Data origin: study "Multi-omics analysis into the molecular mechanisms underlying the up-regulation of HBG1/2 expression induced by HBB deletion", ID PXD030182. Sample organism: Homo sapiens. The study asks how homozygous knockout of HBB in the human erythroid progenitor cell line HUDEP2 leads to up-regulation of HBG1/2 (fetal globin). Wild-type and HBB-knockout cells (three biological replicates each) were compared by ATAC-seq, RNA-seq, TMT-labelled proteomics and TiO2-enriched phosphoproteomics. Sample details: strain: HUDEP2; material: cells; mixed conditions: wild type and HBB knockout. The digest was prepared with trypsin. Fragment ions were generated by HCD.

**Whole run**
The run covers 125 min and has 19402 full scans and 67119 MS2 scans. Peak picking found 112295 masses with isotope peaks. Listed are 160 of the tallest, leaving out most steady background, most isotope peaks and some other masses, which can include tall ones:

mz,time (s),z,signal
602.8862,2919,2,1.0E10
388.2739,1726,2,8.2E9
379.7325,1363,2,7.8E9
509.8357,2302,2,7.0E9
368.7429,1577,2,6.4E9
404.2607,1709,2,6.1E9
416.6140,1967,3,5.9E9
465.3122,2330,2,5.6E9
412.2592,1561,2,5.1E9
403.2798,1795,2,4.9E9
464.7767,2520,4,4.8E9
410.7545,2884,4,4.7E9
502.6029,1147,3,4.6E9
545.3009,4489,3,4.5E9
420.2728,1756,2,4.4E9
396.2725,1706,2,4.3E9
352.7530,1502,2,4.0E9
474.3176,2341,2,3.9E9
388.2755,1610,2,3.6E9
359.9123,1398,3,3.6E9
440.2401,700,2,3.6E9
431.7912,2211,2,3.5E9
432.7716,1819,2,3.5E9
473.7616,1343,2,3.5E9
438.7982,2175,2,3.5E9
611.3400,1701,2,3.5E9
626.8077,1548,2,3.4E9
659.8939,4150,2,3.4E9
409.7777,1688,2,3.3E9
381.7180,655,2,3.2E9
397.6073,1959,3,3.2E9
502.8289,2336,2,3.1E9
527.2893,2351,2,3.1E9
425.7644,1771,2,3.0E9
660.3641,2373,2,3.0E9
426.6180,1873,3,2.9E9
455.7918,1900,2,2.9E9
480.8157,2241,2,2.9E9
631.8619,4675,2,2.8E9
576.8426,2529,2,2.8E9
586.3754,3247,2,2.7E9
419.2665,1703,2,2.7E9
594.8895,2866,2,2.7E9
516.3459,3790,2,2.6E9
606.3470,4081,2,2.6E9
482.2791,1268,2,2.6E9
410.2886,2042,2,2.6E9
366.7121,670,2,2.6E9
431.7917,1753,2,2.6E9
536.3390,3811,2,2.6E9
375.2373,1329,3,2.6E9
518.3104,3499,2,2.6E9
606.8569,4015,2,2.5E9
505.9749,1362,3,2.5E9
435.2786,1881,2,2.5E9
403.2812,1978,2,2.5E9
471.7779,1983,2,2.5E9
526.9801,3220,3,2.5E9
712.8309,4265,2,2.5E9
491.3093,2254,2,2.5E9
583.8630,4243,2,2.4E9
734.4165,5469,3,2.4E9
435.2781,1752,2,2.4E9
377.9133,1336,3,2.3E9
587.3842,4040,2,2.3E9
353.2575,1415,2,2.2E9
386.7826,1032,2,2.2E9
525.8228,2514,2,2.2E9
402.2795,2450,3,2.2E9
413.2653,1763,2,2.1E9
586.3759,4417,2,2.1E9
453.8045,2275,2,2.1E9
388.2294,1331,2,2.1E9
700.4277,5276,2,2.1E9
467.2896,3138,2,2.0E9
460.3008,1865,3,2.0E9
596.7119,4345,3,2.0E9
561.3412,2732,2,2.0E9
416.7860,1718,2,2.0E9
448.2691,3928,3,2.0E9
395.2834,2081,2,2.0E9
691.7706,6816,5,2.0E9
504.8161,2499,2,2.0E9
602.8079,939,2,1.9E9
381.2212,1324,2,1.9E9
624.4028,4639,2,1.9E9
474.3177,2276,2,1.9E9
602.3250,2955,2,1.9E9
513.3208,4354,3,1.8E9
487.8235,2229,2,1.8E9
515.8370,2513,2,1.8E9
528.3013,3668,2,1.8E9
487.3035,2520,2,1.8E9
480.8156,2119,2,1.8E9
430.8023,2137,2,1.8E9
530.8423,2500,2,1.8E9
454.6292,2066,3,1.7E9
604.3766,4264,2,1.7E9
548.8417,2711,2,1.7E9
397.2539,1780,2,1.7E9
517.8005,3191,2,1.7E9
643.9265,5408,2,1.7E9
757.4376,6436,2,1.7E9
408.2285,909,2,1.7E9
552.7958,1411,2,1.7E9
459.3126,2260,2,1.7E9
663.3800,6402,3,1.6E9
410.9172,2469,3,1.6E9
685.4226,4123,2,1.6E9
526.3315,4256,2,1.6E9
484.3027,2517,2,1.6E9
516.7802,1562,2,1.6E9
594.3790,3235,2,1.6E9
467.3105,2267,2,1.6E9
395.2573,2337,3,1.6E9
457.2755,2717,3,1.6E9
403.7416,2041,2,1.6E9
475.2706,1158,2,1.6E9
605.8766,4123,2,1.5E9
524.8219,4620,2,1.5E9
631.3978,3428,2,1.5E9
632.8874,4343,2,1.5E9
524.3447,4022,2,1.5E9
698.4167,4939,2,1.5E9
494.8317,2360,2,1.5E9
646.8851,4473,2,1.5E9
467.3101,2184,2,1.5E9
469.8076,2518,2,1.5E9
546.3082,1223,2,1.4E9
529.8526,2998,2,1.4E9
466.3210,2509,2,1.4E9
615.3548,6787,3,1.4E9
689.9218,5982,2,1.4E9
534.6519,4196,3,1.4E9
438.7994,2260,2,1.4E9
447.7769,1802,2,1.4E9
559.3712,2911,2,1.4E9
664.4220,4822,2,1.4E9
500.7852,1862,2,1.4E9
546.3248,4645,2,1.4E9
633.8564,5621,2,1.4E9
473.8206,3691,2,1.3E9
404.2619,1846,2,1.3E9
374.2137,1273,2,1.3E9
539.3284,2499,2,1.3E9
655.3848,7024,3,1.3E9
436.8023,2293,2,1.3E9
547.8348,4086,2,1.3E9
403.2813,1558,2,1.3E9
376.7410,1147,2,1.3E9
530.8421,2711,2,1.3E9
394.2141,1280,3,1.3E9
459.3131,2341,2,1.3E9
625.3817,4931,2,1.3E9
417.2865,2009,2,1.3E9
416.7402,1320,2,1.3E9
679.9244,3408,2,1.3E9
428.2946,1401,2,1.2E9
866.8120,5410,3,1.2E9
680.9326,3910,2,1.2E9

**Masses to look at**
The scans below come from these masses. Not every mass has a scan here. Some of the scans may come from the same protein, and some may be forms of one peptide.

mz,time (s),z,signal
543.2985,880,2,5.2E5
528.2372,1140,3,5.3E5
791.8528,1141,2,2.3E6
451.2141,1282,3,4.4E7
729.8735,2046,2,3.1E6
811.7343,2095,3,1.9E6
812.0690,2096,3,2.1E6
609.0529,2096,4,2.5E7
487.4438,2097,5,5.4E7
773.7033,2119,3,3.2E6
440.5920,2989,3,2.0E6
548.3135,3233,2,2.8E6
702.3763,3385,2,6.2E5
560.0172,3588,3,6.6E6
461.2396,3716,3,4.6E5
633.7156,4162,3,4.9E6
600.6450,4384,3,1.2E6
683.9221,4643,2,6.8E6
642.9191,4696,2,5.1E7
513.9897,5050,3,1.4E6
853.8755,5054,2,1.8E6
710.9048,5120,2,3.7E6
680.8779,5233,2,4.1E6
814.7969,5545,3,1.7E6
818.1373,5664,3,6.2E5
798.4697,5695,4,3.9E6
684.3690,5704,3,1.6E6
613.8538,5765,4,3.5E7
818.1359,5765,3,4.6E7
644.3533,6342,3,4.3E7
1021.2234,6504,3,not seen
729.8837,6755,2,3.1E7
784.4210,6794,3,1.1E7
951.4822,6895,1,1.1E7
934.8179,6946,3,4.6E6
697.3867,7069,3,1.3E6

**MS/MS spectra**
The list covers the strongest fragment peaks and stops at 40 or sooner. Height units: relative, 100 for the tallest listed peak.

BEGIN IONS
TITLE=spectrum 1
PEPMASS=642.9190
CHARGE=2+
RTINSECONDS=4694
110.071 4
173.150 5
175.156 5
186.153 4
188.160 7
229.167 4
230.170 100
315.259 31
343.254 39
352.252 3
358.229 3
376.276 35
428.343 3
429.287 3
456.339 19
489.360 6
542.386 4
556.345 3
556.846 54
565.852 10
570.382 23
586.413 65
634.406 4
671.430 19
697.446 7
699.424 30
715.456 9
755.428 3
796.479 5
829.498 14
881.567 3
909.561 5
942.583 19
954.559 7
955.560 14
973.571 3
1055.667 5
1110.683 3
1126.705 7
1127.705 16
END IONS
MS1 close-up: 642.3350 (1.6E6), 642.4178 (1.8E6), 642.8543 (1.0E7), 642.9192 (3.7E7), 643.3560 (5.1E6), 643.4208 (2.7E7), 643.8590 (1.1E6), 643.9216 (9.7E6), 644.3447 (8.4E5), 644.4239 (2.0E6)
Peak identities: 230.170 = whole tag | 586.413 = y3+ | 343.254 = b1+ | 376.276 = y1+ | 315.259 = a1+ | 699.424 = b4+ | 570.382 = b3+ | 671.430 = a4+ | 456.339 = b2+ | 942.583 = y6+ | 829.498 = y5+ | 715.456 = y4+ | 697.446 = y4-H2O+ | 489.360 = y2+ | 909.561 = b6+ | 796.479 = b5+ | 634.406 = precursor-NH3++ | 542.386 = a3+ | 428.343 = a2+ | 881.567 = a6+ | 358.229 = y4++
Match: [TMT6plex]-ILNEPLK[TMT6plex] (prob. 99%)

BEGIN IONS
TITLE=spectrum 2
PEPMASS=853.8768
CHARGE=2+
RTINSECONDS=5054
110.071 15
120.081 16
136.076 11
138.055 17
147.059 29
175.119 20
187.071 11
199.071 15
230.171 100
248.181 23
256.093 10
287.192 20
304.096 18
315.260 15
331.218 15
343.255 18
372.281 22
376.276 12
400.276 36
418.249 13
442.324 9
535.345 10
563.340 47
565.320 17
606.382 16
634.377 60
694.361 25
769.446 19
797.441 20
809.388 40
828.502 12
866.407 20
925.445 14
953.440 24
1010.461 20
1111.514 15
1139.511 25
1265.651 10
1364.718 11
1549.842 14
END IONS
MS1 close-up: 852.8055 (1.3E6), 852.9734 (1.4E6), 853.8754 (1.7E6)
Peak identities: 230.171 = whole tag | 809.388 = b5+ | 694.361 = b4+ | 1139.511 = b9+ | 953.440 = b7+ | 1010.461 = b8+ | 866.407 = b6+ | 565.320 = b3+ | 120.081 = F immonium | 331.218 = b1+ | 1111.514 = a9+ | 925.445 = a7+ | 418.249 = b2+
Match: [+229.1629]-TSFEDGSGEC[+71.0371]EVF (prob. 90%)

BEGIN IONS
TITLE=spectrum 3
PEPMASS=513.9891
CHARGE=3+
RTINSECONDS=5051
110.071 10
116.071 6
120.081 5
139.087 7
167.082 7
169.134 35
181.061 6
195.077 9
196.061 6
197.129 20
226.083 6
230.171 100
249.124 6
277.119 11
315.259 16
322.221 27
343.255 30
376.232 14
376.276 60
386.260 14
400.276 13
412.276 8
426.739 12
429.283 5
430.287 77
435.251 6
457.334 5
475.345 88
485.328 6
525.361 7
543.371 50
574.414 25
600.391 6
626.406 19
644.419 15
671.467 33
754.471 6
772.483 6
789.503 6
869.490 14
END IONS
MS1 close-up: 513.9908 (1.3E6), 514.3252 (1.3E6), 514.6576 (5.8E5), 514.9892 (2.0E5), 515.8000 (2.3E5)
Peak identities: no ion series assigned
Match: unidentified

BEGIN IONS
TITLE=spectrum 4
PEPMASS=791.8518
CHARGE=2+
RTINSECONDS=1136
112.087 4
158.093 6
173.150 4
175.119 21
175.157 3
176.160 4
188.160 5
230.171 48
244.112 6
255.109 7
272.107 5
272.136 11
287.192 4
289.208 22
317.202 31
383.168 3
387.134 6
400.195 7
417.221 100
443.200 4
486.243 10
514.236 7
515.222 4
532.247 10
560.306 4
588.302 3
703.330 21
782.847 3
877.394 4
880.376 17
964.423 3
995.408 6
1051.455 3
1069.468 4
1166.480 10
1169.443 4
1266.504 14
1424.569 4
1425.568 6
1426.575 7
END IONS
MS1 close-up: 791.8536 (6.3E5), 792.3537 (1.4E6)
Peak identities: 417.221 = y4+ | 230.171 = whole tag | 317.202 = b1+ | 289.208 = a1+ | 175.119 = y1+ | 703.330 = b4+ | 880.376 = y9+ | 1266.504 = y12+ | 272.136 = y2-NH3+ | 1166.480 = b9+ | 532.247 = y5+ | 400.195 = y4-NH3+ | 387.134 = int(PC[+71.0371]D) | 995.408 = y10+ | 244.112 = int(PC[+71.0371]-CO) | 158.093 = y1-NH3+ | 272.107 = int(PC[+71.0371]) | 877.394 = b6+ | 1169.443 = y11+ | 515.222 = y5-NH3+ | 560.306 = a3+ | 112.087 = R-NH3 immonium | 782.847 = precursor-H2O++ | 1051.455 = b8+ | 964.423 = b7+ | 588.302 = b3+
Match: [+229.1629]-SPC[+71.0371]DSSSSN[+0.9840]GANR (prob. 90%)

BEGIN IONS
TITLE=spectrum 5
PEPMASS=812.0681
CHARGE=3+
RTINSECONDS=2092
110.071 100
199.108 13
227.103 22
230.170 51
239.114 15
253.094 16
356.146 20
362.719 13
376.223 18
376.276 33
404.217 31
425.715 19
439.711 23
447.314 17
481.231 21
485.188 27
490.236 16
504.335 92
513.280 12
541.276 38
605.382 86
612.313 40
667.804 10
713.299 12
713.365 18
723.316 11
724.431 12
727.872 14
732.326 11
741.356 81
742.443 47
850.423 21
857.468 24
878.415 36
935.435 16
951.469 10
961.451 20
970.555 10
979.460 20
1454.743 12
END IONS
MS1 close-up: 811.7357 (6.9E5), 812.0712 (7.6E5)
Peak identities: 110.071 = H immonium | 504.335 = y3+ | 605.382 = y4+ | 741.356 = b4+ | 230.170 = whole tag | 742.443 = y5+ | 612.313 = b3+ | 541.276 = b2+ | 878.415 = b5+ | 376.276 = y1+ | 404.217 = b1+ | 485.188 = int(PEEE) | 857.468 = y6+ | 439.711 = b5++ | 227.103 = int(PE) | 481.231 = b6-H2O++ | 850.423 = a5+ | 979.460 = b6+ | 356.146 = int(PEE) | 961.451 = b6-H2O+ | 376.223 = a1+ | 713.365 = a4+ | 447.314 = y2+ | 253.094 = int(DH) | 490.236 = b6++ | 239.114 = int(HT) | 727.872 = y11++ | 362.719 = y5-H2O++ | 199.108 = int(TP) | 724.431 = y5-H2O+ | 513.280 = a2+ | 1454.743 = y11+ | 713.299 = int(PEEEID) | 723.316 = b10-H2O++ | 732.326 = b10++ | 667.804 = b9++ | 970.555 = y7+ | 951.469 = a6+
Match: [+229.1629]-C[+71.0371]HAEHTPEEEIDHTGAK[+229.1629] via the M+1 peak (prob. 90%)

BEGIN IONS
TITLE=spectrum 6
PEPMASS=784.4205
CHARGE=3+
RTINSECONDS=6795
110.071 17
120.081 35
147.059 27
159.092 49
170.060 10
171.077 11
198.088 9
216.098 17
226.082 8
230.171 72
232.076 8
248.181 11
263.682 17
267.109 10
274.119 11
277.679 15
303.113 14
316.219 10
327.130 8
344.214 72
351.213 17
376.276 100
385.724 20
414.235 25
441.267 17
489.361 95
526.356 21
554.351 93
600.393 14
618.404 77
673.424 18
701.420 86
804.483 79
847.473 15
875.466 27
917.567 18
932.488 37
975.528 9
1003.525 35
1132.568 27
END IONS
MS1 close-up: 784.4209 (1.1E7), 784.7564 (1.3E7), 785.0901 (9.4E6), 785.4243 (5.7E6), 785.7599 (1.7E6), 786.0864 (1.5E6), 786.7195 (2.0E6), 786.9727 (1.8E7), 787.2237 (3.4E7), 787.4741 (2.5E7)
Peak identities: 376.276 = y1+ | 489.361 = y2+ | 554.351 = b3+ | 701.420 = b4+ | 804.483 = y4+ | 618.404 = y3+ | 344.214 = b1+ | 230.171 = whole tag | 159.092 = W immonium | 932.488 = b6+ | 1003.525 = b7+ | 120.081 = F immonium | 875.466 = b5+ | 1132.568 = b8+ | 526.356 = a3+ | 917.567 = y5+ | 673.424 = a4+ | 216.098 = int(NT) | 441.267 = b2+ | 847.473 = a5+ | 303.113 = int(C[+71.0371]GA) | 600.393 = y3-H2O+ | 316.219 = a1+ | 975.528 = a7+ | 198.088 = int(NT-H2O) | 232.076 = int(C[+71.0371]G)
Match: [+229.1629]-NPLFC[+71.0371]GAENTSLWELK[+229.1629] (prob. 90%)

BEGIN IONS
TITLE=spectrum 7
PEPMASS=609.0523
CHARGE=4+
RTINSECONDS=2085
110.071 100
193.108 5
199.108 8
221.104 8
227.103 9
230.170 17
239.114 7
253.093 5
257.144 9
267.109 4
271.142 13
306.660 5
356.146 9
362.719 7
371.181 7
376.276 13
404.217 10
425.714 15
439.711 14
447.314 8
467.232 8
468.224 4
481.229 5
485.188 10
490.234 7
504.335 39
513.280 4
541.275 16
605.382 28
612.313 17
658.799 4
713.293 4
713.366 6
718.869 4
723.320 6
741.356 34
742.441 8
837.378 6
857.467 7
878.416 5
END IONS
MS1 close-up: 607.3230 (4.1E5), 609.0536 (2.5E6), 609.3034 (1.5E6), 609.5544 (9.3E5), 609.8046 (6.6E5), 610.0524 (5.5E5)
Peak identities: 110.071 = H immonium | 504.335 = y3+ | 741.356 = b4+ | 605.382 = y4+ | 230.170 = whole tag | 612.313 = b3+ | 541.275 = b2+ | 439.711 = b5++ | 376.276 = y1+ | 271.142 = b2++ | 485.188 = int(PEEE) | 404.217 = b1+ | 356.146 = int(PEE) | 227.103 = int(PE) | 742.441 = y5+ | 447.314 = y2+ | 221.104 = int(HT-H2O) | 199.108 = int(TP) | 857.467 = y6+ | 239.114 = int(HT) | 362.719 = y5-H2O++ | 371.181 = b4++ | 490.234 = b6++ | 837.378 = b12-H2O++ | 723.320 = b10-H2O++ | 713.366 = a4+ | 878.416 = b5+ | 306.660 = b3++ | 481.229 = b6-H2O++ | 253.093 = int(DH) | 658.799 = b9-H2O++ | 718.869 = y11-H2O++ | 513.280 = a2+ | 267.109 = int(EH)
Match: [+229.1629]-C[+71.0371]HAEHTPEEEIDHTGAK[+229.1629] (prob. 90%)

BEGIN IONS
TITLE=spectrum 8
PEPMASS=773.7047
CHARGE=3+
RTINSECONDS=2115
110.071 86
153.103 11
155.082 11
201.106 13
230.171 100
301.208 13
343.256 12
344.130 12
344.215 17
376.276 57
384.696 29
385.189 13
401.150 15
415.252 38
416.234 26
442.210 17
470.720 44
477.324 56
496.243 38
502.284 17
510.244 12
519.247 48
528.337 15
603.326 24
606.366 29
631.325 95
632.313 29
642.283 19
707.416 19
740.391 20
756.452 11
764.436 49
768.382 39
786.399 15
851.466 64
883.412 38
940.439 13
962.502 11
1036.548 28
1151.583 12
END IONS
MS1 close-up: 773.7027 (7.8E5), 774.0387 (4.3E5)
Peak identities: 230.171 = whole tag | 631.325 = b4+ | 110.071 = H immonium | 851.466 = y6+ | 376.276 = y1+ | 477.324 = y2+ | 764.436 = y5+ | 519.247 = b8++ | 470.720 = b7++ | 768.382 = b5+ | 883.412 = b6+ | 415.252 = b2+ | 384.696 = b5++ | 606.366 = y3+ | 1036.548 = y8+ | 740.391 = a5+ | 707.416 = y4+ | 642.283 = b10++ | 502.284 = b3+ | 442.210 = b6++ | 401.150 = int(N[Deamidated]GPM) | 940.439 = b7+ | 301.208 = b1+ | 344.130 = int(PMD) | 510.244 = b8-H2O++ | 1151.583 = y9+ | 962.502 = y7-NH3+ | 155.082 = int(GP)
Match: [TMT6plex]-ANSEHN[Deamidated]GPMDGQSGTETK[TMT6plex] (prob. 99%)

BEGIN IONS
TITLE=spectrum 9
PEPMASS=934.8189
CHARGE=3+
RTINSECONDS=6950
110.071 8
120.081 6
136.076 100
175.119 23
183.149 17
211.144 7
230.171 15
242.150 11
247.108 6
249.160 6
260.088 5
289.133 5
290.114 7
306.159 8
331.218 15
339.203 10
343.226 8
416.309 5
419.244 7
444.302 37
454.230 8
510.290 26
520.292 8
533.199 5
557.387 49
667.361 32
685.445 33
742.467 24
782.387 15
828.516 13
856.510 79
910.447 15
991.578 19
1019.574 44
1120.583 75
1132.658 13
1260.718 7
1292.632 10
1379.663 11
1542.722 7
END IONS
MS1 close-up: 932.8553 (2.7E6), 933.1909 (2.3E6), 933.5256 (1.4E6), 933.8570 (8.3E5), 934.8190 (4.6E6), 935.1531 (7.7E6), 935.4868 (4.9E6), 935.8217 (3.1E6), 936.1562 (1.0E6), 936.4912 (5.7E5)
Peak identities: 136.076 = Y immonium | 856.510 = b6+ | 1120.583 = y9+ | 557.387 = b3+ | 1019.574 = b7+ | 444.302 = b2+ | 685.445 = b4+ | 667.361 = y5+ | 742.467 = b5+ | 175.119 = y1+ | 991.578 = a7+ | 183.149 = int(PL-CO) | 331.218 = b1+ | 910.447 = y7+ | 230.171 = whole tag | 782.387 = y6+ | 1132.658 = b8+ | 828.516 = a6+ | 242.150 = int(LQ) | 1379.663 = y12+ | 339.203 = int(PLQ) | 1292.632 = y11+ | 454.230 = int(DPLQ) | 520.292 = y4+ | 306.159 = y2+ | 211.144 = int(PL) | 419.244 = y3+ | 1542.722 = y13+ | 1260.718 = b9+ | 120.081 = F immonium | 289.133 = y2-NH3+ | 260.088 = int(SGD) | 416.309 = a2+
Match: [TMT6plex]-TILQGNYIQYSGDPLQDFTLMR (prob. 99%)

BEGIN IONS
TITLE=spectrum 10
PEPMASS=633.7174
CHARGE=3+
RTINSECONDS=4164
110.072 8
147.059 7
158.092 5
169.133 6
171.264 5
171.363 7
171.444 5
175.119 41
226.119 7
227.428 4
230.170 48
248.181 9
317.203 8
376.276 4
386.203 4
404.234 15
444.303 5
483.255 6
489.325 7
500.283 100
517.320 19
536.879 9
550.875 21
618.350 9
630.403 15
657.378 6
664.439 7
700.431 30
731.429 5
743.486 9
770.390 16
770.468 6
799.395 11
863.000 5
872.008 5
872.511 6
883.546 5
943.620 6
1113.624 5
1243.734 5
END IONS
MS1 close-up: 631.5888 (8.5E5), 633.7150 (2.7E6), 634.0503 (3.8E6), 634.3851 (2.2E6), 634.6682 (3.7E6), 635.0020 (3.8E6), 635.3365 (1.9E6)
Peak identities: 500.283 = y4+ | 230.170 = whole tag | 175.119 = y1+ | 700.431 = b9++ | 550.875 = b6++ | 517.320 = b3+ | 630.403 = b4+ | 404.234 = b2+ | 799.395 = y7+ | 743.486 = b5+ | 317.203 = b1+ | 489.325 = a3+ | 657.378 = int(K[TMT6plex]PSD) | 483.255 = y4-NH3+ | 158.092 = y1-NH3+ | 386.203 = y3-NH3+
Match: [TMT6plex]-SSIIIK[TMT6plex]PSDPVER (prob. 99%)

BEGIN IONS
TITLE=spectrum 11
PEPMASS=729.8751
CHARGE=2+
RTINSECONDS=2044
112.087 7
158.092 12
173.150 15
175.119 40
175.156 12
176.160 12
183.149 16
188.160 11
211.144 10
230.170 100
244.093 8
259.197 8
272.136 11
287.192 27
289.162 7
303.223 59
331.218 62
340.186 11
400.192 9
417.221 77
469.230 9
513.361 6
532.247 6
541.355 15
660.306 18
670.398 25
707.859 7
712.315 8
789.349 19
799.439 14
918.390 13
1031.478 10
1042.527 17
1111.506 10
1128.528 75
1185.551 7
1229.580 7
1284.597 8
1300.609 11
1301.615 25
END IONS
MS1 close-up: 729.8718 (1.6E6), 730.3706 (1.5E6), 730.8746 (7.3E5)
Peak identities: 230.170 = whole tag | 417.221 = y3+ | 1128.528 = y9+ | 331.218 = b1+ | 303.223 = a1+ | 175.119 = y1+ | 670.398 = b4+ | 789.349 = y6+ | 660.306 = y5+ | 1042.527 = b7+ | 183.149 = int(PL-CO) | 541.355 = b3+ | 799.439 = b5+ | 918.390 = y7+ | 158.092 = y1-NH3+ | 340.186 = int(PLE) | 272.136 = y2-NH3+ | 1031.478 = y8+ | 1111.506 = y9-NH3+ | 211.144 = int(PL) | 400.192 = y3-NH3+ | 469.230 = int(PLEE) | 712.315 = int(PLEEQD) | 244.093 = int(QD) | 112.087 = R-NH3 immonium | 289.162 = y2+ | 513.361 = a3+ | 532.247 = y4+
Match: [TMT6plex]-TPLEEQDQNR (prob. 99%)

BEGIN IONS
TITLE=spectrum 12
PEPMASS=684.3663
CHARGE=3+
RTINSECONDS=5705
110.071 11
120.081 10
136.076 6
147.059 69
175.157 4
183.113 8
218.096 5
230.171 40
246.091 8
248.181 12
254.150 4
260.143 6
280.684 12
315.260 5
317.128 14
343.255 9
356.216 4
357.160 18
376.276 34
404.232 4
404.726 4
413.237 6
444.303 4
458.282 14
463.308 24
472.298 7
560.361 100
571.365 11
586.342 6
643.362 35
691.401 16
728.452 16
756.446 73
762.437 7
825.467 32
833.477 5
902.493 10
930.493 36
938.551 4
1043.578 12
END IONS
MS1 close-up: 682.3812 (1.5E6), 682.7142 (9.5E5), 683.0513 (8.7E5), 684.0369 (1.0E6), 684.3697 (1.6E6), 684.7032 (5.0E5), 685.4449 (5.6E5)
Peak identities: 560.361 = y3+ | 756.446 = b5+ | 230.171 = whole tag | 930.493 = b6+ | 643.362 = b4+ | 376.276 = y1+ | 463.308 = y2+ | 691.401 = y4+ | 728.452 = a5+ | 317.128 = int(C[+71.0371]AA) | 280.684 = y3++ | 1043.578 = b7+ | 902.493 = a6+ | 343.255 = b1+ | 246.091 = int(C[+71.0371]A) | 472.298 = b2+ | 762.437 = y5+ | 586.342 = b3+ | 833.477 = y6+ | 218.096 = int(C[+71.0371]A-CO) | 315.260 = a1+ | 444.303 = a2+
Match: [+229.1629]-IENGLC[+71.0371]IC[+71.0371]AAMPSK[+229.1629] via the M+1 peak (prob. 90%)

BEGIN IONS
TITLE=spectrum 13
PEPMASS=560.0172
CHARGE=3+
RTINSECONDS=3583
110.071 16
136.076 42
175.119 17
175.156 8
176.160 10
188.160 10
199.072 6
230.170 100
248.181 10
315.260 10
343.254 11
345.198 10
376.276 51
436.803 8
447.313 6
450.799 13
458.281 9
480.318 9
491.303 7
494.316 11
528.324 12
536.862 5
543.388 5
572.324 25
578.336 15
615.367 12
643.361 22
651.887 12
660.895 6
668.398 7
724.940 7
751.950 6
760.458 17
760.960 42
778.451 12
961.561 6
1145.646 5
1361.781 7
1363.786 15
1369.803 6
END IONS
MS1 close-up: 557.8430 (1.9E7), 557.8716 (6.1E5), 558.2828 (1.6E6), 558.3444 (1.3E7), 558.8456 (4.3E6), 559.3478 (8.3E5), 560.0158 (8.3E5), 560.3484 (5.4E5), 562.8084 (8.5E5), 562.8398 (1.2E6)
Peak identities: 230.170 = whole tag | 376.276 = y1+ | 578.336 = y3+ | 450.799 = b4++ | 778.451 = y5+ | 651.887 = b8++ | 343.254 = b1+ | 494.316 = b5++ | 315.260 = a1+ | 668.398 = y8++ | 491.303 = y2+
Match: [TMT6plex]-LK[TMT6plex]AESLSDK[TMT6plex] (prob. 99%)

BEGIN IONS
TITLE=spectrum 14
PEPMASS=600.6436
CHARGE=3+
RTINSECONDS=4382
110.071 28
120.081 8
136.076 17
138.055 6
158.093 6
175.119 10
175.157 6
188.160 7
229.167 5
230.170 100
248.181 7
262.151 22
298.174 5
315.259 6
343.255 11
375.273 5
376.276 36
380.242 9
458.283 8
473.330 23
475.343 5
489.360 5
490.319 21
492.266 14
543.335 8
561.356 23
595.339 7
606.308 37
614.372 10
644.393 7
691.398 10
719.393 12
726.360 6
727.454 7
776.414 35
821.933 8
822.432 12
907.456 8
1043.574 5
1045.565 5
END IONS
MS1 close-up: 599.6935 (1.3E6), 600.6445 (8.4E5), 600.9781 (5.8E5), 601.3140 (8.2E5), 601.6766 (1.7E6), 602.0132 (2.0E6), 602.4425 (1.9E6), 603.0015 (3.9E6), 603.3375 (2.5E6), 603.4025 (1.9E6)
Peak identities: 230.170 = whole tag | 606.308 = b3+ | 376.276 = y1+ | 776.414 = b5+ | 561.356 = y3+ | 490.319 = y2+ | 492.266 = b2+ | 719.393 = b4+ | 691.398 = a4+ | 907.456 = b6+ | 120.081 = F immonium | 644.393 = y4-CH4SO+
Match: [TMT6plex]-FDNIGMNAM[Oxidation]ANK[TMT6plex] (prob. 95%)

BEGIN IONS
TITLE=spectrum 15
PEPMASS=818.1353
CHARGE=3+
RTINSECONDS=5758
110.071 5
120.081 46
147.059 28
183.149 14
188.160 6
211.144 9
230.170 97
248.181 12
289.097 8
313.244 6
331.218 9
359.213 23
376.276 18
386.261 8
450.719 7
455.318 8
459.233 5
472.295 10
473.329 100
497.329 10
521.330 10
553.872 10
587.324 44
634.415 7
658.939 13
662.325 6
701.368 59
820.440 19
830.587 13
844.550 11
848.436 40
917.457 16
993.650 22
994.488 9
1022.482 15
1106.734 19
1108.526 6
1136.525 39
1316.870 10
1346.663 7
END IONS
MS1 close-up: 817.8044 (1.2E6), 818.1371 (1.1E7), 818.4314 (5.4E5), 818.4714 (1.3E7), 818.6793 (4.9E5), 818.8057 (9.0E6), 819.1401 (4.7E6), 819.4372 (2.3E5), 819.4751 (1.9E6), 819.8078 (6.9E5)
Peak identities: 473.329 = y2+ | 230.170 = whole tag | 701.368 = b4+ | 120.081 = F immonium | 587.324 = b3+ | 848.436 = b5+ | 1136.525 = b7+ | 359.213 = b1+ | 993.650 = y4+ | 820.440 = a5+ | 1106.734 = y5+ | 376.276 = y1+ | 1022.482 = b6+ | 183.149 = int(PI-CO) | 658.939 = y7++ | 830.587 = y3+ | 844.550 = int(PIIYK[+229.1629]) | 497.329 = y4++ | 472.295 = b2+ | 1316.870 = y7+ | 521.330 = int(YK[+229.1629]) | 553.872 = y5++ | 211.144 = int(PI) | 331.218 = a1+ | 994.488 = a6+ | 455.318 = y2-H2O+ | 289.097 = int(C[+71.0371]N) | 634.415 = int(IYK[+229.1629]) | 1346.663 = b9+ | 1108.526 = a7+
Match: [+229.1629]-ELDNFC[+71.0371]NPIIYK[+229.1629]PK[+229.1629] (prob. 90%)

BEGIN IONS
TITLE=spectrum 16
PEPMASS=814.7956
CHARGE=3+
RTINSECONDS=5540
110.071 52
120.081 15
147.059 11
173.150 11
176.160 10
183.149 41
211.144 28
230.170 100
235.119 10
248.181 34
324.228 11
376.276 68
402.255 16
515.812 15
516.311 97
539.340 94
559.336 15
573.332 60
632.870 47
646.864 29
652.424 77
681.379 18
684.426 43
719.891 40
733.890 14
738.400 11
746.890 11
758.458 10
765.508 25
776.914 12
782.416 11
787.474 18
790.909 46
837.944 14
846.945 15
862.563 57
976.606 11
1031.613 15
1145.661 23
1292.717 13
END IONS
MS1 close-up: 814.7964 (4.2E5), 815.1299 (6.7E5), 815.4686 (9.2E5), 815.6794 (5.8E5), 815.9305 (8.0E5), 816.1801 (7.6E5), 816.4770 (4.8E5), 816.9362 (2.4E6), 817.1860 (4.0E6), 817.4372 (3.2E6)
Peak identities: 230.170 = whole tag | 516.311 = b5++ | 539.340 = y2+ | 652.424 = y3+ | 376.276 = y1+ | 573.332 = b6++ | 862.563 = y5+ | 790.909 = b9++ | 183.149 = int(PI-CO) | 646.864 = b7++ | 211.144 = int(PI) | 765.508 = y4+ | 1145.661 = b6+ | 402.255 = b3++ | 1031.613 = b5+ | 120.081 = F immonium | 733.890 = b8++ | 1292.717 = b7+ | 324.228 = int(PII) | 976.606 = y6+
Match: [+229.1629]-SK[+229.1629]ELDNFC[+71.0371]NPIIYK[+229.1629] (prob. 90%)

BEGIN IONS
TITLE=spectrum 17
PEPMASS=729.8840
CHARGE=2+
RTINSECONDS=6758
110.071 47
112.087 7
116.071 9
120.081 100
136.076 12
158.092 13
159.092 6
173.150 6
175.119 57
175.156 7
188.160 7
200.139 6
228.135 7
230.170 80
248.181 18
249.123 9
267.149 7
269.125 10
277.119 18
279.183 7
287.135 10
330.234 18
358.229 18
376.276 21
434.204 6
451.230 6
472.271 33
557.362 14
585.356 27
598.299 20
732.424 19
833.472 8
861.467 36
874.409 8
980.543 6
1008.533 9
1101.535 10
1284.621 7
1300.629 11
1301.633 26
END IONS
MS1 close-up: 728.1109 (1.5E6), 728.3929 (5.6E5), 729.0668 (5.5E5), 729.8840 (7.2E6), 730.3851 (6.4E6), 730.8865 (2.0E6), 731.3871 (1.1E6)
Peak identities: 120.081 = F immonium | 230.170 = whole tag | 175.119 = y1+ | 861.467 = b5+ | 472.271 = b2+ | 585.356 = b3+ | 598.299 = y4+ | 732.424 = b4+ | 330.234 = a1+ | 277.119 = int(FE) | 358.229 = b1+ | 557.362 = a3+ | 158.092 = y1-NH3+ | 1101.535 = y8+ | 287.135 = y2-NH3+ | 249.123 = int(FE-CO) | 1008.533 = b6+ | 874.409 = y6+ | 833.472 = a5+ | 112.087 = R-NH3 immonium | 228.135 = int(NI) | 200.139 = int(NI-CO) | 451.230 = y3+ | 434.204 = y3-NH3+ | 980.543 = a6+
Match: [TMT6plex]-QNIFEFFER (prob. 99%)

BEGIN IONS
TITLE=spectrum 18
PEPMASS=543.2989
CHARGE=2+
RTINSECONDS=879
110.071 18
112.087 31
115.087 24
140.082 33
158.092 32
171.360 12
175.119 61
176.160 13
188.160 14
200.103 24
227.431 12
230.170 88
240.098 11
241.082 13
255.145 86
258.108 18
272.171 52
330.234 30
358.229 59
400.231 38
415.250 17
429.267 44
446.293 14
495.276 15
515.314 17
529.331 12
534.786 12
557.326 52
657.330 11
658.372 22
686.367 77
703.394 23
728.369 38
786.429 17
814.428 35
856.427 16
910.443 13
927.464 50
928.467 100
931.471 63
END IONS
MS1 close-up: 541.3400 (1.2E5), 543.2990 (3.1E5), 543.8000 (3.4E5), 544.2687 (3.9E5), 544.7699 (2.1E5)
Peak identities: 230.170 = whole tag | 255.145 = y2-NH3+ | 686.367 = b4+ | 175.119 = y1+ | 358.229 = b1+ | 272.171 = y2+ | 557.326 = b3+ | 429.267 = b2+ | 728.369 = y6+ | 400.231 = y3+ | 814.428 = b5+ | 158.092 = y1-NH3+ | 112.087 = R-NH3 immonium | 330.234 = a1+ | 200.103 = int(AQ) | 658.372 = a4+ | 258.108 = int(QE) | 786.429 = a5+ | 534.786 = precursor-NH3++ | 529.331 = a3+ | 240.098 = int(QE-H2O) | 657.330 = y5+
Match: [TMT6plex]-QAQEQPR (prob. 99%)

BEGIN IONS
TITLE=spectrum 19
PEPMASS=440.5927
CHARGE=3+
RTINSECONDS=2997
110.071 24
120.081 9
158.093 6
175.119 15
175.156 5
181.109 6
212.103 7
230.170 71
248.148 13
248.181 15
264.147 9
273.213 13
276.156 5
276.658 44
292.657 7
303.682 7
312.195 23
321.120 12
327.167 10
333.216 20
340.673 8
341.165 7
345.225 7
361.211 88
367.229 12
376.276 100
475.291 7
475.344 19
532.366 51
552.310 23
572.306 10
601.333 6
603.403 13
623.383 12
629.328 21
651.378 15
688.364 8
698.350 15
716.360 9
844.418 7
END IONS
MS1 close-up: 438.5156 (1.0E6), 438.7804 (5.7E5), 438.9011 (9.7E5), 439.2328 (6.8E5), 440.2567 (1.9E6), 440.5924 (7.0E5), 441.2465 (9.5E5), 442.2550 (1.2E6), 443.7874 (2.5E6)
Peak identities: 376.276 = y1+ | 361.211 = b1+ | 230.170 = whole tag | 532.366 = y3+ | 629.328 = b4+ | 333.216 = a1+ | 475.344 = y2+ | 698.350 = b5-H2O+ | 603.403 = y4+ | 572.306 = b3+ | 716.360 = b5+ | 688.364 = a5+ | 212.103 = int(PN) | 844.418 = b7+ | 601.333 = a4+
Match: [TMT6plex]-MPNGSAGVK[TMT6plex] via the M+1 peak (prob. 99%)

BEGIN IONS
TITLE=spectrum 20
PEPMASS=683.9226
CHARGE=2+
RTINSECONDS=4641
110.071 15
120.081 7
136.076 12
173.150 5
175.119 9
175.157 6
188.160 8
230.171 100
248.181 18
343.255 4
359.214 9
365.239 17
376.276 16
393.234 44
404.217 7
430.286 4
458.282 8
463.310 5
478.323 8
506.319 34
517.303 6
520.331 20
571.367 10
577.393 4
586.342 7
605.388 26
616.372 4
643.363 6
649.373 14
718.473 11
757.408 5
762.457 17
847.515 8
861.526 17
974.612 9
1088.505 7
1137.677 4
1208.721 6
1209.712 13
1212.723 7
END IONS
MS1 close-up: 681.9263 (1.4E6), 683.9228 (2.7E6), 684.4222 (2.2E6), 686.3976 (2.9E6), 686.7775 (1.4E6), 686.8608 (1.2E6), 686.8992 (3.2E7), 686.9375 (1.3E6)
Peak identities: 230.171 = whole tag | 393.234 = b1+ | 506.319 = b2+ | 605.388 = b3+ | 520.331 = y3+ | 861.526 = y6+ | 365.239 = a1+ | 762.457 = y5+ | 376.276 = y1+ | 649.373 = y4+ | 136.076 = Y immonium | 718.473 = b4+ | 974.612 = y7+ | 478.323 = a2+ | 847.515 = b5+ | 463.310 = y2+ | 577.393 = a3+
Match: [TMT6plex]-YIVLEGSK[TMT6plex] (prob. 99%)

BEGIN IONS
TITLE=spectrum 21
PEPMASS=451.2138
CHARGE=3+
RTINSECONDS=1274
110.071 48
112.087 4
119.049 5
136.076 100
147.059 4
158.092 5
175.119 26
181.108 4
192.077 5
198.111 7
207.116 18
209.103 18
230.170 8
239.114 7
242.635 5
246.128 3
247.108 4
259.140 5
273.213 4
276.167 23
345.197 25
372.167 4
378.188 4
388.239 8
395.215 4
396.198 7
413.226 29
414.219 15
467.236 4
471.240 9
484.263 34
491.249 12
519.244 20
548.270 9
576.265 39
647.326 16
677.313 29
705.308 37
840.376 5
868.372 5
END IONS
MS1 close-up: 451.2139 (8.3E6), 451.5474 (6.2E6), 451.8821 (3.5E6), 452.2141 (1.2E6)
Peak identities: 136.076 = Y immonium | 110.071 = H immonium | 576.265 = b3+ | 705.308 = b4+ | 484.263 = y4+ | 413.226 = y3+ | 677.313 = a4+ | 175.119 = y1+ | 345.197 = b1+ | 276.167 = y2+ | 519.244 = b2+ | 207.116 = y3++ | 209.103 = int(AH) | 647.326 = y5+ | 491.249 = a2+ | 548.270 = a3+ | 230.170 = whole tag | 198.111 = y3-H2O++ | 239.114 = int(HT) | 396.198 = y3-NH3+ | 868.372 = b5+ | 840.376 = a5+ | 259.140 = y2-NH3+ | 158.092 = y1-NH3+ | 242.635 = y4++ | 372.167 = int(YAH) | 181.108 = int(AH-CO) | 467.236 = y4-NH3+ | 112.087 = R-NH3 immonium | 395.215 = y3-H2O+
Match: [+229.1629]-DC[+71.0371]GEYAHTR (prob. 90%)

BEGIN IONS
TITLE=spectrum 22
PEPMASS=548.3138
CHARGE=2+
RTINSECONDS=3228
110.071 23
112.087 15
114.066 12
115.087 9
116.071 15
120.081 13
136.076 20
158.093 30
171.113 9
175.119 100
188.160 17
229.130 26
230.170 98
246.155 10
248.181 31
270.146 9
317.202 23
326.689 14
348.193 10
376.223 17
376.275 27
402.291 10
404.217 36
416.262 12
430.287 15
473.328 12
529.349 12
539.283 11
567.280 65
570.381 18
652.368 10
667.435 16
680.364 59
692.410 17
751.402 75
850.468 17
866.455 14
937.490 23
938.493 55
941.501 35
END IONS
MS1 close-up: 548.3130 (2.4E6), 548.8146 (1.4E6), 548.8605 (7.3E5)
Peak identities: 175.119 = y1+ | 230.170 = whole tag | 751.402 = b4+ | 567.280 = b2+ | 680.364 = b3+ | 404.217 = b1+ | 158.093 = y1-NH3+ | 229.130 = y2-NH3+ | 136.076 = Y immonium | 692.410 = y6+ | 376.223 = a1+ | 850.468 = b5+ | 112.087 = R-NH3 immonium | 416.262 = y4+ | 529.349 = y5+ | 539.283 = a2+ | 652.368 = a3+ | 246.155 = y2+ | 348.193 = int(YIA) | 171.113 = int(AV)
Match: [+229.1629]-C[+71.0371]YIAVAR (prob. 90%)

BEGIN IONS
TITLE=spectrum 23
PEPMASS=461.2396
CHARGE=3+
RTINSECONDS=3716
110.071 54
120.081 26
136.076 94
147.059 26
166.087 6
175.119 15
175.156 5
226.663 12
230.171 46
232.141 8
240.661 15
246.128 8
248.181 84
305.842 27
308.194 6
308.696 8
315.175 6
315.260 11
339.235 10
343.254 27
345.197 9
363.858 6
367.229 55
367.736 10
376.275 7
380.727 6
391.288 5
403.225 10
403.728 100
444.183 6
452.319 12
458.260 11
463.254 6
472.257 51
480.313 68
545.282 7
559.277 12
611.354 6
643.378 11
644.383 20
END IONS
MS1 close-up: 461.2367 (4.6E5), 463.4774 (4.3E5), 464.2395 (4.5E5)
Peak identities: no ion series assigned
Match: none found

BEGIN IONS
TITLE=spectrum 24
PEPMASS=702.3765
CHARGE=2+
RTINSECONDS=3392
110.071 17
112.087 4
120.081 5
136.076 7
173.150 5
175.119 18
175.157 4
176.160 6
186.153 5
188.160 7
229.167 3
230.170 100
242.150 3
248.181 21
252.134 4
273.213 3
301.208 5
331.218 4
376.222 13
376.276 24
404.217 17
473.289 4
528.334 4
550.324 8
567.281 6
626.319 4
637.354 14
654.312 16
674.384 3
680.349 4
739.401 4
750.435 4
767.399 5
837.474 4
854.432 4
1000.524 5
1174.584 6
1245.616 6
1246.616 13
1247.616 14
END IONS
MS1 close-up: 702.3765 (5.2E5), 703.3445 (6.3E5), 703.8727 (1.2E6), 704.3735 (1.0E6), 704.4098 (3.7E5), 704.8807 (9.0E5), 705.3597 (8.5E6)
Peak identities: 230.170 = whole tag | 376.276 = y1+ | 404.217 = b1+ | 654.312 = b3+ | 637.354 = y3+ | 376.222 = a1+ | 550.324 = y2+ | 136.076 = Y immonium | 567.281 = b2+ | 1000.524 = y6+ | 767.399 = b4+ | 626.319 = a3+ | 837.474 = y5+ | 750.435 = y4+ | 854.432 = b5+ | 739.401 = a4+
Match: [+229.1629]-C[+71.0371]YSISC[+71.0371]K[+229.1629] (prob. 90%)

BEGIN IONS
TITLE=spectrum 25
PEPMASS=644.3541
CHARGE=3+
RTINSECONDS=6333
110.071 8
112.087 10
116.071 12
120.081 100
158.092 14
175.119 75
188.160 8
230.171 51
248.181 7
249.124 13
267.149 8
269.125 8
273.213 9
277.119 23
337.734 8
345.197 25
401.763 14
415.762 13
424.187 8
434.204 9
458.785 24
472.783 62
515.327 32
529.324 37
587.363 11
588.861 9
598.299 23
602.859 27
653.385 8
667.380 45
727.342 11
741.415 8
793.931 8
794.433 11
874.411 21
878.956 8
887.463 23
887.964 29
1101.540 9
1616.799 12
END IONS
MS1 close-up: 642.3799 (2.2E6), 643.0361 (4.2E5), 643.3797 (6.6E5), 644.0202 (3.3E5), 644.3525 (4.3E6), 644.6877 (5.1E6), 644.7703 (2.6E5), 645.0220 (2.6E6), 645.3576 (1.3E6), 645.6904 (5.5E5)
Compared with scan 17, this peptide measures about 472.29 Da heavier. The peaks in common include that scan's y1+, y4+, y6+ and y8+.
Peak identities: 120.081 = F immonium | 175.119 = y1+ | 472.783 = b4++ | 230.171 = whole tag | 667.380 = b7++ | 529.324 = b5++ | 602.859 = b6++ | 345.197 = b1+ | 598.299 = y4+ | 277.119 = int(FE) | 874.411 = y6+ | 158.092 = y1-NH3+ | 249.124 = int(FE-CO) | 415.762 = b3++ | 794.433 = y10++ isotope | 727.342 = y5+ | 112.087 = R-NH3 immonium | 434.204 = y3-NH3+ | 1101.540 = y8+ | 424.187 = int(FEF) | 793.931 = y10++
Match: [TMT6plex]-DK[TMT6plex]QNIFEFFER (prob. 99%)

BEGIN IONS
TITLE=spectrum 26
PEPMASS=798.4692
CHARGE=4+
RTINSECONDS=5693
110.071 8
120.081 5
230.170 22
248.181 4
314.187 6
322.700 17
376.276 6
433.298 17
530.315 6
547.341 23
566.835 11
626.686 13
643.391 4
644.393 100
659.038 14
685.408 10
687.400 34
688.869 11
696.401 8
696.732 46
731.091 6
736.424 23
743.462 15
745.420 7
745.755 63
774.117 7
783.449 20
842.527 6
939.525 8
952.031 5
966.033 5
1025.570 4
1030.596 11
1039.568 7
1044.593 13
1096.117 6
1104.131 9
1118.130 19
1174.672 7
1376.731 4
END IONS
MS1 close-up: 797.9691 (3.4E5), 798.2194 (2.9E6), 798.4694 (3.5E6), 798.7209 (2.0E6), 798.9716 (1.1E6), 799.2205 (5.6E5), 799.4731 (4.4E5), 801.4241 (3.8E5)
Peak identities: no ion series assigned
Match: unknown

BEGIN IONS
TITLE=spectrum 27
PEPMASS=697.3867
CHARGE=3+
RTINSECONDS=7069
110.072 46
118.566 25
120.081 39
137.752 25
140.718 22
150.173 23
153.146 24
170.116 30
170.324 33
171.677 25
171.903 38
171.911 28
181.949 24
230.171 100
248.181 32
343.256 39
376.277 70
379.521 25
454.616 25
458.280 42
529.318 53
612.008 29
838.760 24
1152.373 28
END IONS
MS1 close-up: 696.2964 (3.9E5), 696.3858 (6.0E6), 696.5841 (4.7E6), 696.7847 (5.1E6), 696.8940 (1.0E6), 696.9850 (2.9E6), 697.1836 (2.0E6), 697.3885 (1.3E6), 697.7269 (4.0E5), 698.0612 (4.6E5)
Peak identities: no ion series assigned
Match: unidentified

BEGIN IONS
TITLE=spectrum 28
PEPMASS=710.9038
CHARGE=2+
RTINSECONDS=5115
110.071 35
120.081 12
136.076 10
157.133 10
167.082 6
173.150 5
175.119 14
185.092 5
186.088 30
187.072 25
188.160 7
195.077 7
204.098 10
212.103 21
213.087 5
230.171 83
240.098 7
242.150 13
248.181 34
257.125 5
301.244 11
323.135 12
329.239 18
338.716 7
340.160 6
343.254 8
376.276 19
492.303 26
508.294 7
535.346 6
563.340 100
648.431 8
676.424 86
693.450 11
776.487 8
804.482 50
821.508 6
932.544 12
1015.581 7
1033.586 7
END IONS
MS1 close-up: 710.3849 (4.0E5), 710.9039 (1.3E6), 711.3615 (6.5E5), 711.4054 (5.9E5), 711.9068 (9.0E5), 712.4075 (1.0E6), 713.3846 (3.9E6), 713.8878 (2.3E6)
Peak identities: 563.340 = b3+ | 676.424 = b4+ | 230.171 = whole tag | 804.482 = b5+ | 186.088 = y2-H2O+ | 492.303 = b2+ | 187.072 = y2-NH3+ | 329.239 = b1+ | 242.150 = int(LQ) | 932.544 = b6+ | 301.244 = a1+ | 136.076 = Y immonium | 204.098 = y2+ | 648.431 = a4+ | 776.487 = a5+ | 1033.586 = b7+ | 1015.581 = b7-H2O+ | 535.346 = a3+ | 257.125 = int(QQ)
Match: [TMT6plex]-VYALQQTALQG (prob. 99%)

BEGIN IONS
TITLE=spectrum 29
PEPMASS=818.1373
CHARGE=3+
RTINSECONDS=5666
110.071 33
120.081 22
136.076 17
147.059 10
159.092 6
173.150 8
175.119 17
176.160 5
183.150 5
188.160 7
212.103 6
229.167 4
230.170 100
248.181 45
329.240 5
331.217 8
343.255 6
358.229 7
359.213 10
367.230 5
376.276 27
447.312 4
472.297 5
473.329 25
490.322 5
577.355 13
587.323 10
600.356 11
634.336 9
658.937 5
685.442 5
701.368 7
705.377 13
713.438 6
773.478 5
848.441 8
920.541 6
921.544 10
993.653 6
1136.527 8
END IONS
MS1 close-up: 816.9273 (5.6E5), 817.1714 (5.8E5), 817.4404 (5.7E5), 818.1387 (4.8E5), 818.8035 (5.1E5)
Same precursor as scan 15, but 2 min earlier. The peaks in common include scan 15's b3+, b4+, b5+, b7+, y1+, y2+, y4+ and y7++.
Peak identities: 230.170 = whole tag | 376.276 = y1+ | 473.329 = y2+ | 120.081 = F immonium | 136.076 = Y immonium | 587.323 = b3+ | 359.213 = b1+ | 331.217 = a1+ | 1136.527 = b7+ | 848.441 = b5+ | 701.368 = b4+ | 993.653 = y4+ | 472.297 = b2+ | 658.937 = y7++
Match: [+229.1629]-ELDNFC[+71.0371]NPIIYK[+229.1629]PK[+229.1629] (prob. 90%)

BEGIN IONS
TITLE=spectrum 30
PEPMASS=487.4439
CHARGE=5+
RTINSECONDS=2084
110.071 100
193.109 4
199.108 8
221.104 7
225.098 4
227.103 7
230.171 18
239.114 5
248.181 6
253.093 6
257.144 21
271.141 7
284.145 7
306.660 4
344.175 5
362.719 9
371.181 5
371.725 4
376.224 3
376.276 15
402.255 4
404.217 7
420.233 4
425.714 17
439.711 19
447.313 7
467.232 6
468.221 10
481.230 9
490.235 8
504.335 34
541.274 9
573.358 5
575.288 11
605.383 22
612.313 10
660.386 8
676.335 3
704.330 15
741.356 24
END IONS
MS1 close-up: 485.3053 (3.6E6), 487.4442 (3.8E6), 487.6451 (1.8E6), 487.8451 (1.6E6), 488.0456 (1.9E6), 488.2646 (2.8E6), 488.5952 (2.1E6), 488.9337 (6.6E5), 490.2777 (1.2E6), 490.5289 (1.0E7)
The same neutral mass as scan 7, in a different charge state and at about the same time. The peaks in common include that scan's b4+, b4++, b5++, b6++, y1+, y2+, y3+ and y4+.
Peak identities: 110.071 = H immonium | 504.335 = y3+ | 741.356 = b4+ | 605.383 = y4+ | 439.711 = b5++ | 230.171 = whole tag | 376.276 = y1+ | 612.313 = b3+ | 362.719 = y5-H2O++ | 541.274 = b2+ | 481.230 = b6-H2O++ | 490.235 = b6++ | 199.108 = int(TP) | 447.313 = y2+ | 271.141 = b2++ | 404.217 = b1+ | 221.104 = int(HT-H2O) | 227.103 = int(PE) | 253.093 = int(DH) | 371.181 = b4++ | 239.114 = int(HT) | 420.233 = y6-H2O++ | 371.725 = y5++ | 225.098 = int(DH-CO) | 306.660 = b3++ | 376.224 = a1+
Match: [+229.1629]-C[+71.0371]HAEHTPEEEIDHTGAK[+229.1629] (prob. 90%)

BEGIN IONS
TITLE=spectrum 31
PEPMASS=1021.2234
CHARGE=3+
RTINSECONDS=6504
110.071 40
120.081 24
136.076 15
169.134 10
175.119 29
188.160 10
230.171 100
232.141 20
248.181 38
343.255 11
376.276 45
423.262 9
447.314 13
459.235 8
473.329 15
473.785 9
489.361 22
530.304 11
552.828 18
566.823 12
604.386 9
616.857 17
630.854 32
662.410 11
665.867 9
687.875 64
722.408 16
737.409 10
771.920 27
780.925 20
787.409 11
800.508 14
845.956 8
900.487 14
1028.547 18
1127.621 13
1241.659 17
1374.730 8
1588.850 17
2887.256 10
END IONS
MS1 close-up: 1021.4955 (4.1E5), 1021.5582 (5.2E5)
Peak identities: 230.171 = whole tag | 687.875 = b7++ | 630.854 = b6++ | 175.119 = y1+ | 771.920 = b9-H2O++ | 120.081 = F immonium | 780.925 = b9++ | 1028.547 = y9+ | 1588.850 = y14+ | 1241.659 = y11+ | 900.487 = y8+ | 1127.621 = y10+ | 566.823 = b5++ | 530.304 = y5+ | 787.409 = y7+ | 737.409 = b8++ | 473.785 = b4++ | 423.262 = b3++ | 1374.730 = b7+ | 845.956 = b10-NH3++
Match: [TMT6plex]-EK[TMT6plex]ETWQNVSFLNVQLQEAVGQR (prob. 99%)

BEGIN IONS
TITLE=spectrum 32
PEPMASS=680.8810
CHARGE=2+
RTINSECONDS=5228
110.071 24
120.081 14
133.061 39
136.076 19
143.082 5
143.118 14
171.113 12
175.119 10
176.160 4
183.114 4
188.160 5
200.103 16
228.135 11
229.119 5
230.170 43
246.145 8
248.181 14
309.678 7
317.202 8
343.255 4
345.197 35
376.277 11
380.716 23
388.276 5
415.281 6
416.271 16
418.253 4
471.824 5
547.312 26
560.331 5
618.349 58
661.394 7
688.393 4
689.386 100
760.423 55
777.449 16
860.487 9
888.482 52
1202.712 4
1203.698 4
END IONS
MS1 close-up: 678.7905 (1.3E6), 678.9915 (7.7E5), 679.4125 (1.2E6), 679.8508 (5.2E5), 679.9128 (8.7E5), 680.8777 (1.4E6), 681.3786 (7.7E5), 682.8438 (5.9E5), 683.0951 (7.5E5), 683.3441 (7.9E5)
Peak identities: 689.386 = b5+ | 618.349 = b4+ | 760.423 = b6+ | 888.482 = b7+ | 230.170 = whole tag | 133.061 = y1+ | 547.312 = b3+ | 200.103 = int(AQ) | 416.271 = b2+ | 143.118 = int(VA-CO) | 171.113 = int(VA) | 228.135 = y2-H2O+ | 860.487 = a7+ | 246.145 = y2+ | 317.202 = b1+ | 661.394 = a5+ | 229.119 = y2-NH3+ | 143.082 = int(AA) | 388.276 = a2+
Match: [TMT6plex]-SVMAAAQVAGLN (prob. 90%)

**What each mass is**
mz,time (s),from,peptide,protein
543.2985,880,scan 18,[TMT6plex]-QAQEQPR,PPP1R12B
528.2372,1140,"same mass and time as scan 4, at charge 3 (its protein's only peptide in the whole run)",[+229.1629]-SPC[+71.0371]DSSSSN[+0.9840]GANR,CERS5 (rests on one peptide)
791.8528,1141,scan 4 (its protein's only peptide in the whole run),[+229.1629]-SPC[+71.0371]DSSSSN[+0.9840]GANR,CERS5 (rests on one peptide)
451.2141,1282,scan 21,[+229.1629]-DC[+71.0371]GEYAHTR,MRPS2
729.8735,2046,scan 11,[TMT6plex]-TPLEEQDQNR,TUBGCP5
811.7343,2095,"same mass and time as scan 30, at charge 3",[+229.1629]-C[+71.0371]HAEHTPEEEIDHTGAK[+229.1629],HSPA4L
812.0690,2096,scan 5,[+229.1629]-C[+71.0371]HAEHTPEEEIDHTGAK[+229.1629] via the M+1 peak,HSPA4L
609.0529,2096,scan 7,[+229.1629]-C[+71.0371]HAEHTPEEEIDHTGAK[+229.1629],HSPA4L
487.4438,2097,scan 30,[+229.1629]-C[+71.0371]HAEHTPEEEIDHTGAK[+229.1629],HSPA4L
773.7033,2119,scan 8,[TMT6plex]-ANSEHN[Deamidated]GPMDGQSGTETK[TMT6plex],HSPA4L
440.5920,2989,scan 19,[TMT6plex]-MPNGSAGVK[TMT6plex] via the M+1 peak,HSPA4L
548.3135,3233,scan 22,[+229.1629]-C[+71.0371]YIAVAR,HSPA4L (or a close relative)
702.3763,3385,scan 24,[+229.1629]-C[+71.0371]YSISC[+71.0371]K[+229.1629],ARL8B (or a close relative)
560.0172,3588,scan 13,[TMT6plex]-LK[TMT6plex]AESLSDK[TMT6plex],CIT
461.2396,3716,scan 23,unassigned,-
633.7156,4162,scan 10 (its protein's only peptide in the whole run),[TMT6plex]-SSIIIK[TMT6plex]PSDPVER,LUZP1 (rests on one peptide)
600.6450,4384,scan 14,[TMT6plex]-FDNIGMNAM[Oxidation]ANK[TMT6plex],CEBPZ
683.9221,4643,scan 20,[TMT6plex]-YIVLEGSK[TMT6plex],CIT
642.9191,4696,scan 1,[TMT6plex]-ILNEPLK[TMT6plex],MRPS2
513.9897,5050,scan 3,unassigned,-
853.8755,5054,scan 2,[+229.1629]-TSFEDGSGEC[+71.0371]EVF,HSPA4L
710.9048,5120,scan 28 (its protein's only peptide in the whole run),[TMT6plex]-VYALQQTALQG,TMCO6 (rests on one peptide)
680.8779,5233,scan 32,[TMT6plex]-SVMAAAQVAGLN,HSPA4L
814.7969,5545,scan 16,[+229.1629]-SK[+229.1629]ELDNFC[+71.0371]NPIIYK[+229.1629],HSPA4L
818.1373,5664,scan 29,[+229.1629]-ELDNFC[+71.0371]NPIIYK[+229.1629]PK[+229.1629],HSPA4L
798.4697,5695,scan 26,unassigned,-
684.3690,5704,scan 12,[+229.1629]-IENGLC[+71.0371]IC[+71.0371]AAMPSK[+229.1629] via the M+1 peak,CIT
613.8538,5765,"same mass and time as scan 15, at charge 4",[+229.1629]-ELDNFC[+71.0371]NPIIYK[+229.1629]PK[+229.1629],HSPA4L
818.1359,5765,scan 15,[+229.1629]-ELDNFC[+71.0371]NPIIYK[+229.1629]PK[+229.1629],HSPA4L
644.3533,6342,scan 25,[TMT6plex]-DK[TMT6plex]QNIFEFFER,CEBPZ
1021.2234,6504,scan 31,[TMT6plex]-EK[TMT6plex]ETWQNVSFLNVQLQEAVGQR,TUBGCP5
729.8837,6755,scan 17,[TMT6plex]-QNIFEFFER,CEBPZ
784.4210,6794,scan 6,[+229.1629]-NPLFC[+71.0371]GAENTSLWELK[+229.1629],CEBPZ
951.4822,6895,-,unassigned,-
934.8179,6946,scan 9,[TMT6plex]-TILQGNYIQYSGDPLQDFTLMR,CEBPZ
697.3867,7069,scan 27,unassigned,-

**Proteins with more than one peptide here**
- Scans 1 and 21: 2 peptides of Small ribosomal subunit protein uS2m (MRPS2, Q9Y399). These scans cover residues 62-68 and 161-169 of its 296 residues.
- Scans 2, 5, 7, 8, 15, 16, 19, 22, 29, 30 and 32: 8 peptides of Heat shock 70 kDa protein 4L (HSPA4L, O95757). These scans cover residues 13-19, 94-102, 155-166, 408-420, 540-556, 775-790 and 802-819 of its 839 residues. 1 of the peptides could also come from a close relative.
- Scans 6, 9, 14, 17 and 25: 5 peptides of CCAAT/enhancer-binding protein zeta (CEBPZ, Q03701). These scans cover residues 162-172, 702-717, 733-754 and 994-1005 of its 1054 residues.
- Scans 11 and 31: 2 peptides of Gamma-tubulin complex component 5 (TUBGCP5, Q96RT8). These scans cover residues 189-198 and 748-769 of its 1024 residues.
- Scans 12, 13 and 20: 3 peptides of Citron Rho-interacting kinase (CIT, O14578). These scans cover residues 1112-1120, 1467-1474 and 1696-1709 of its 2027 residues.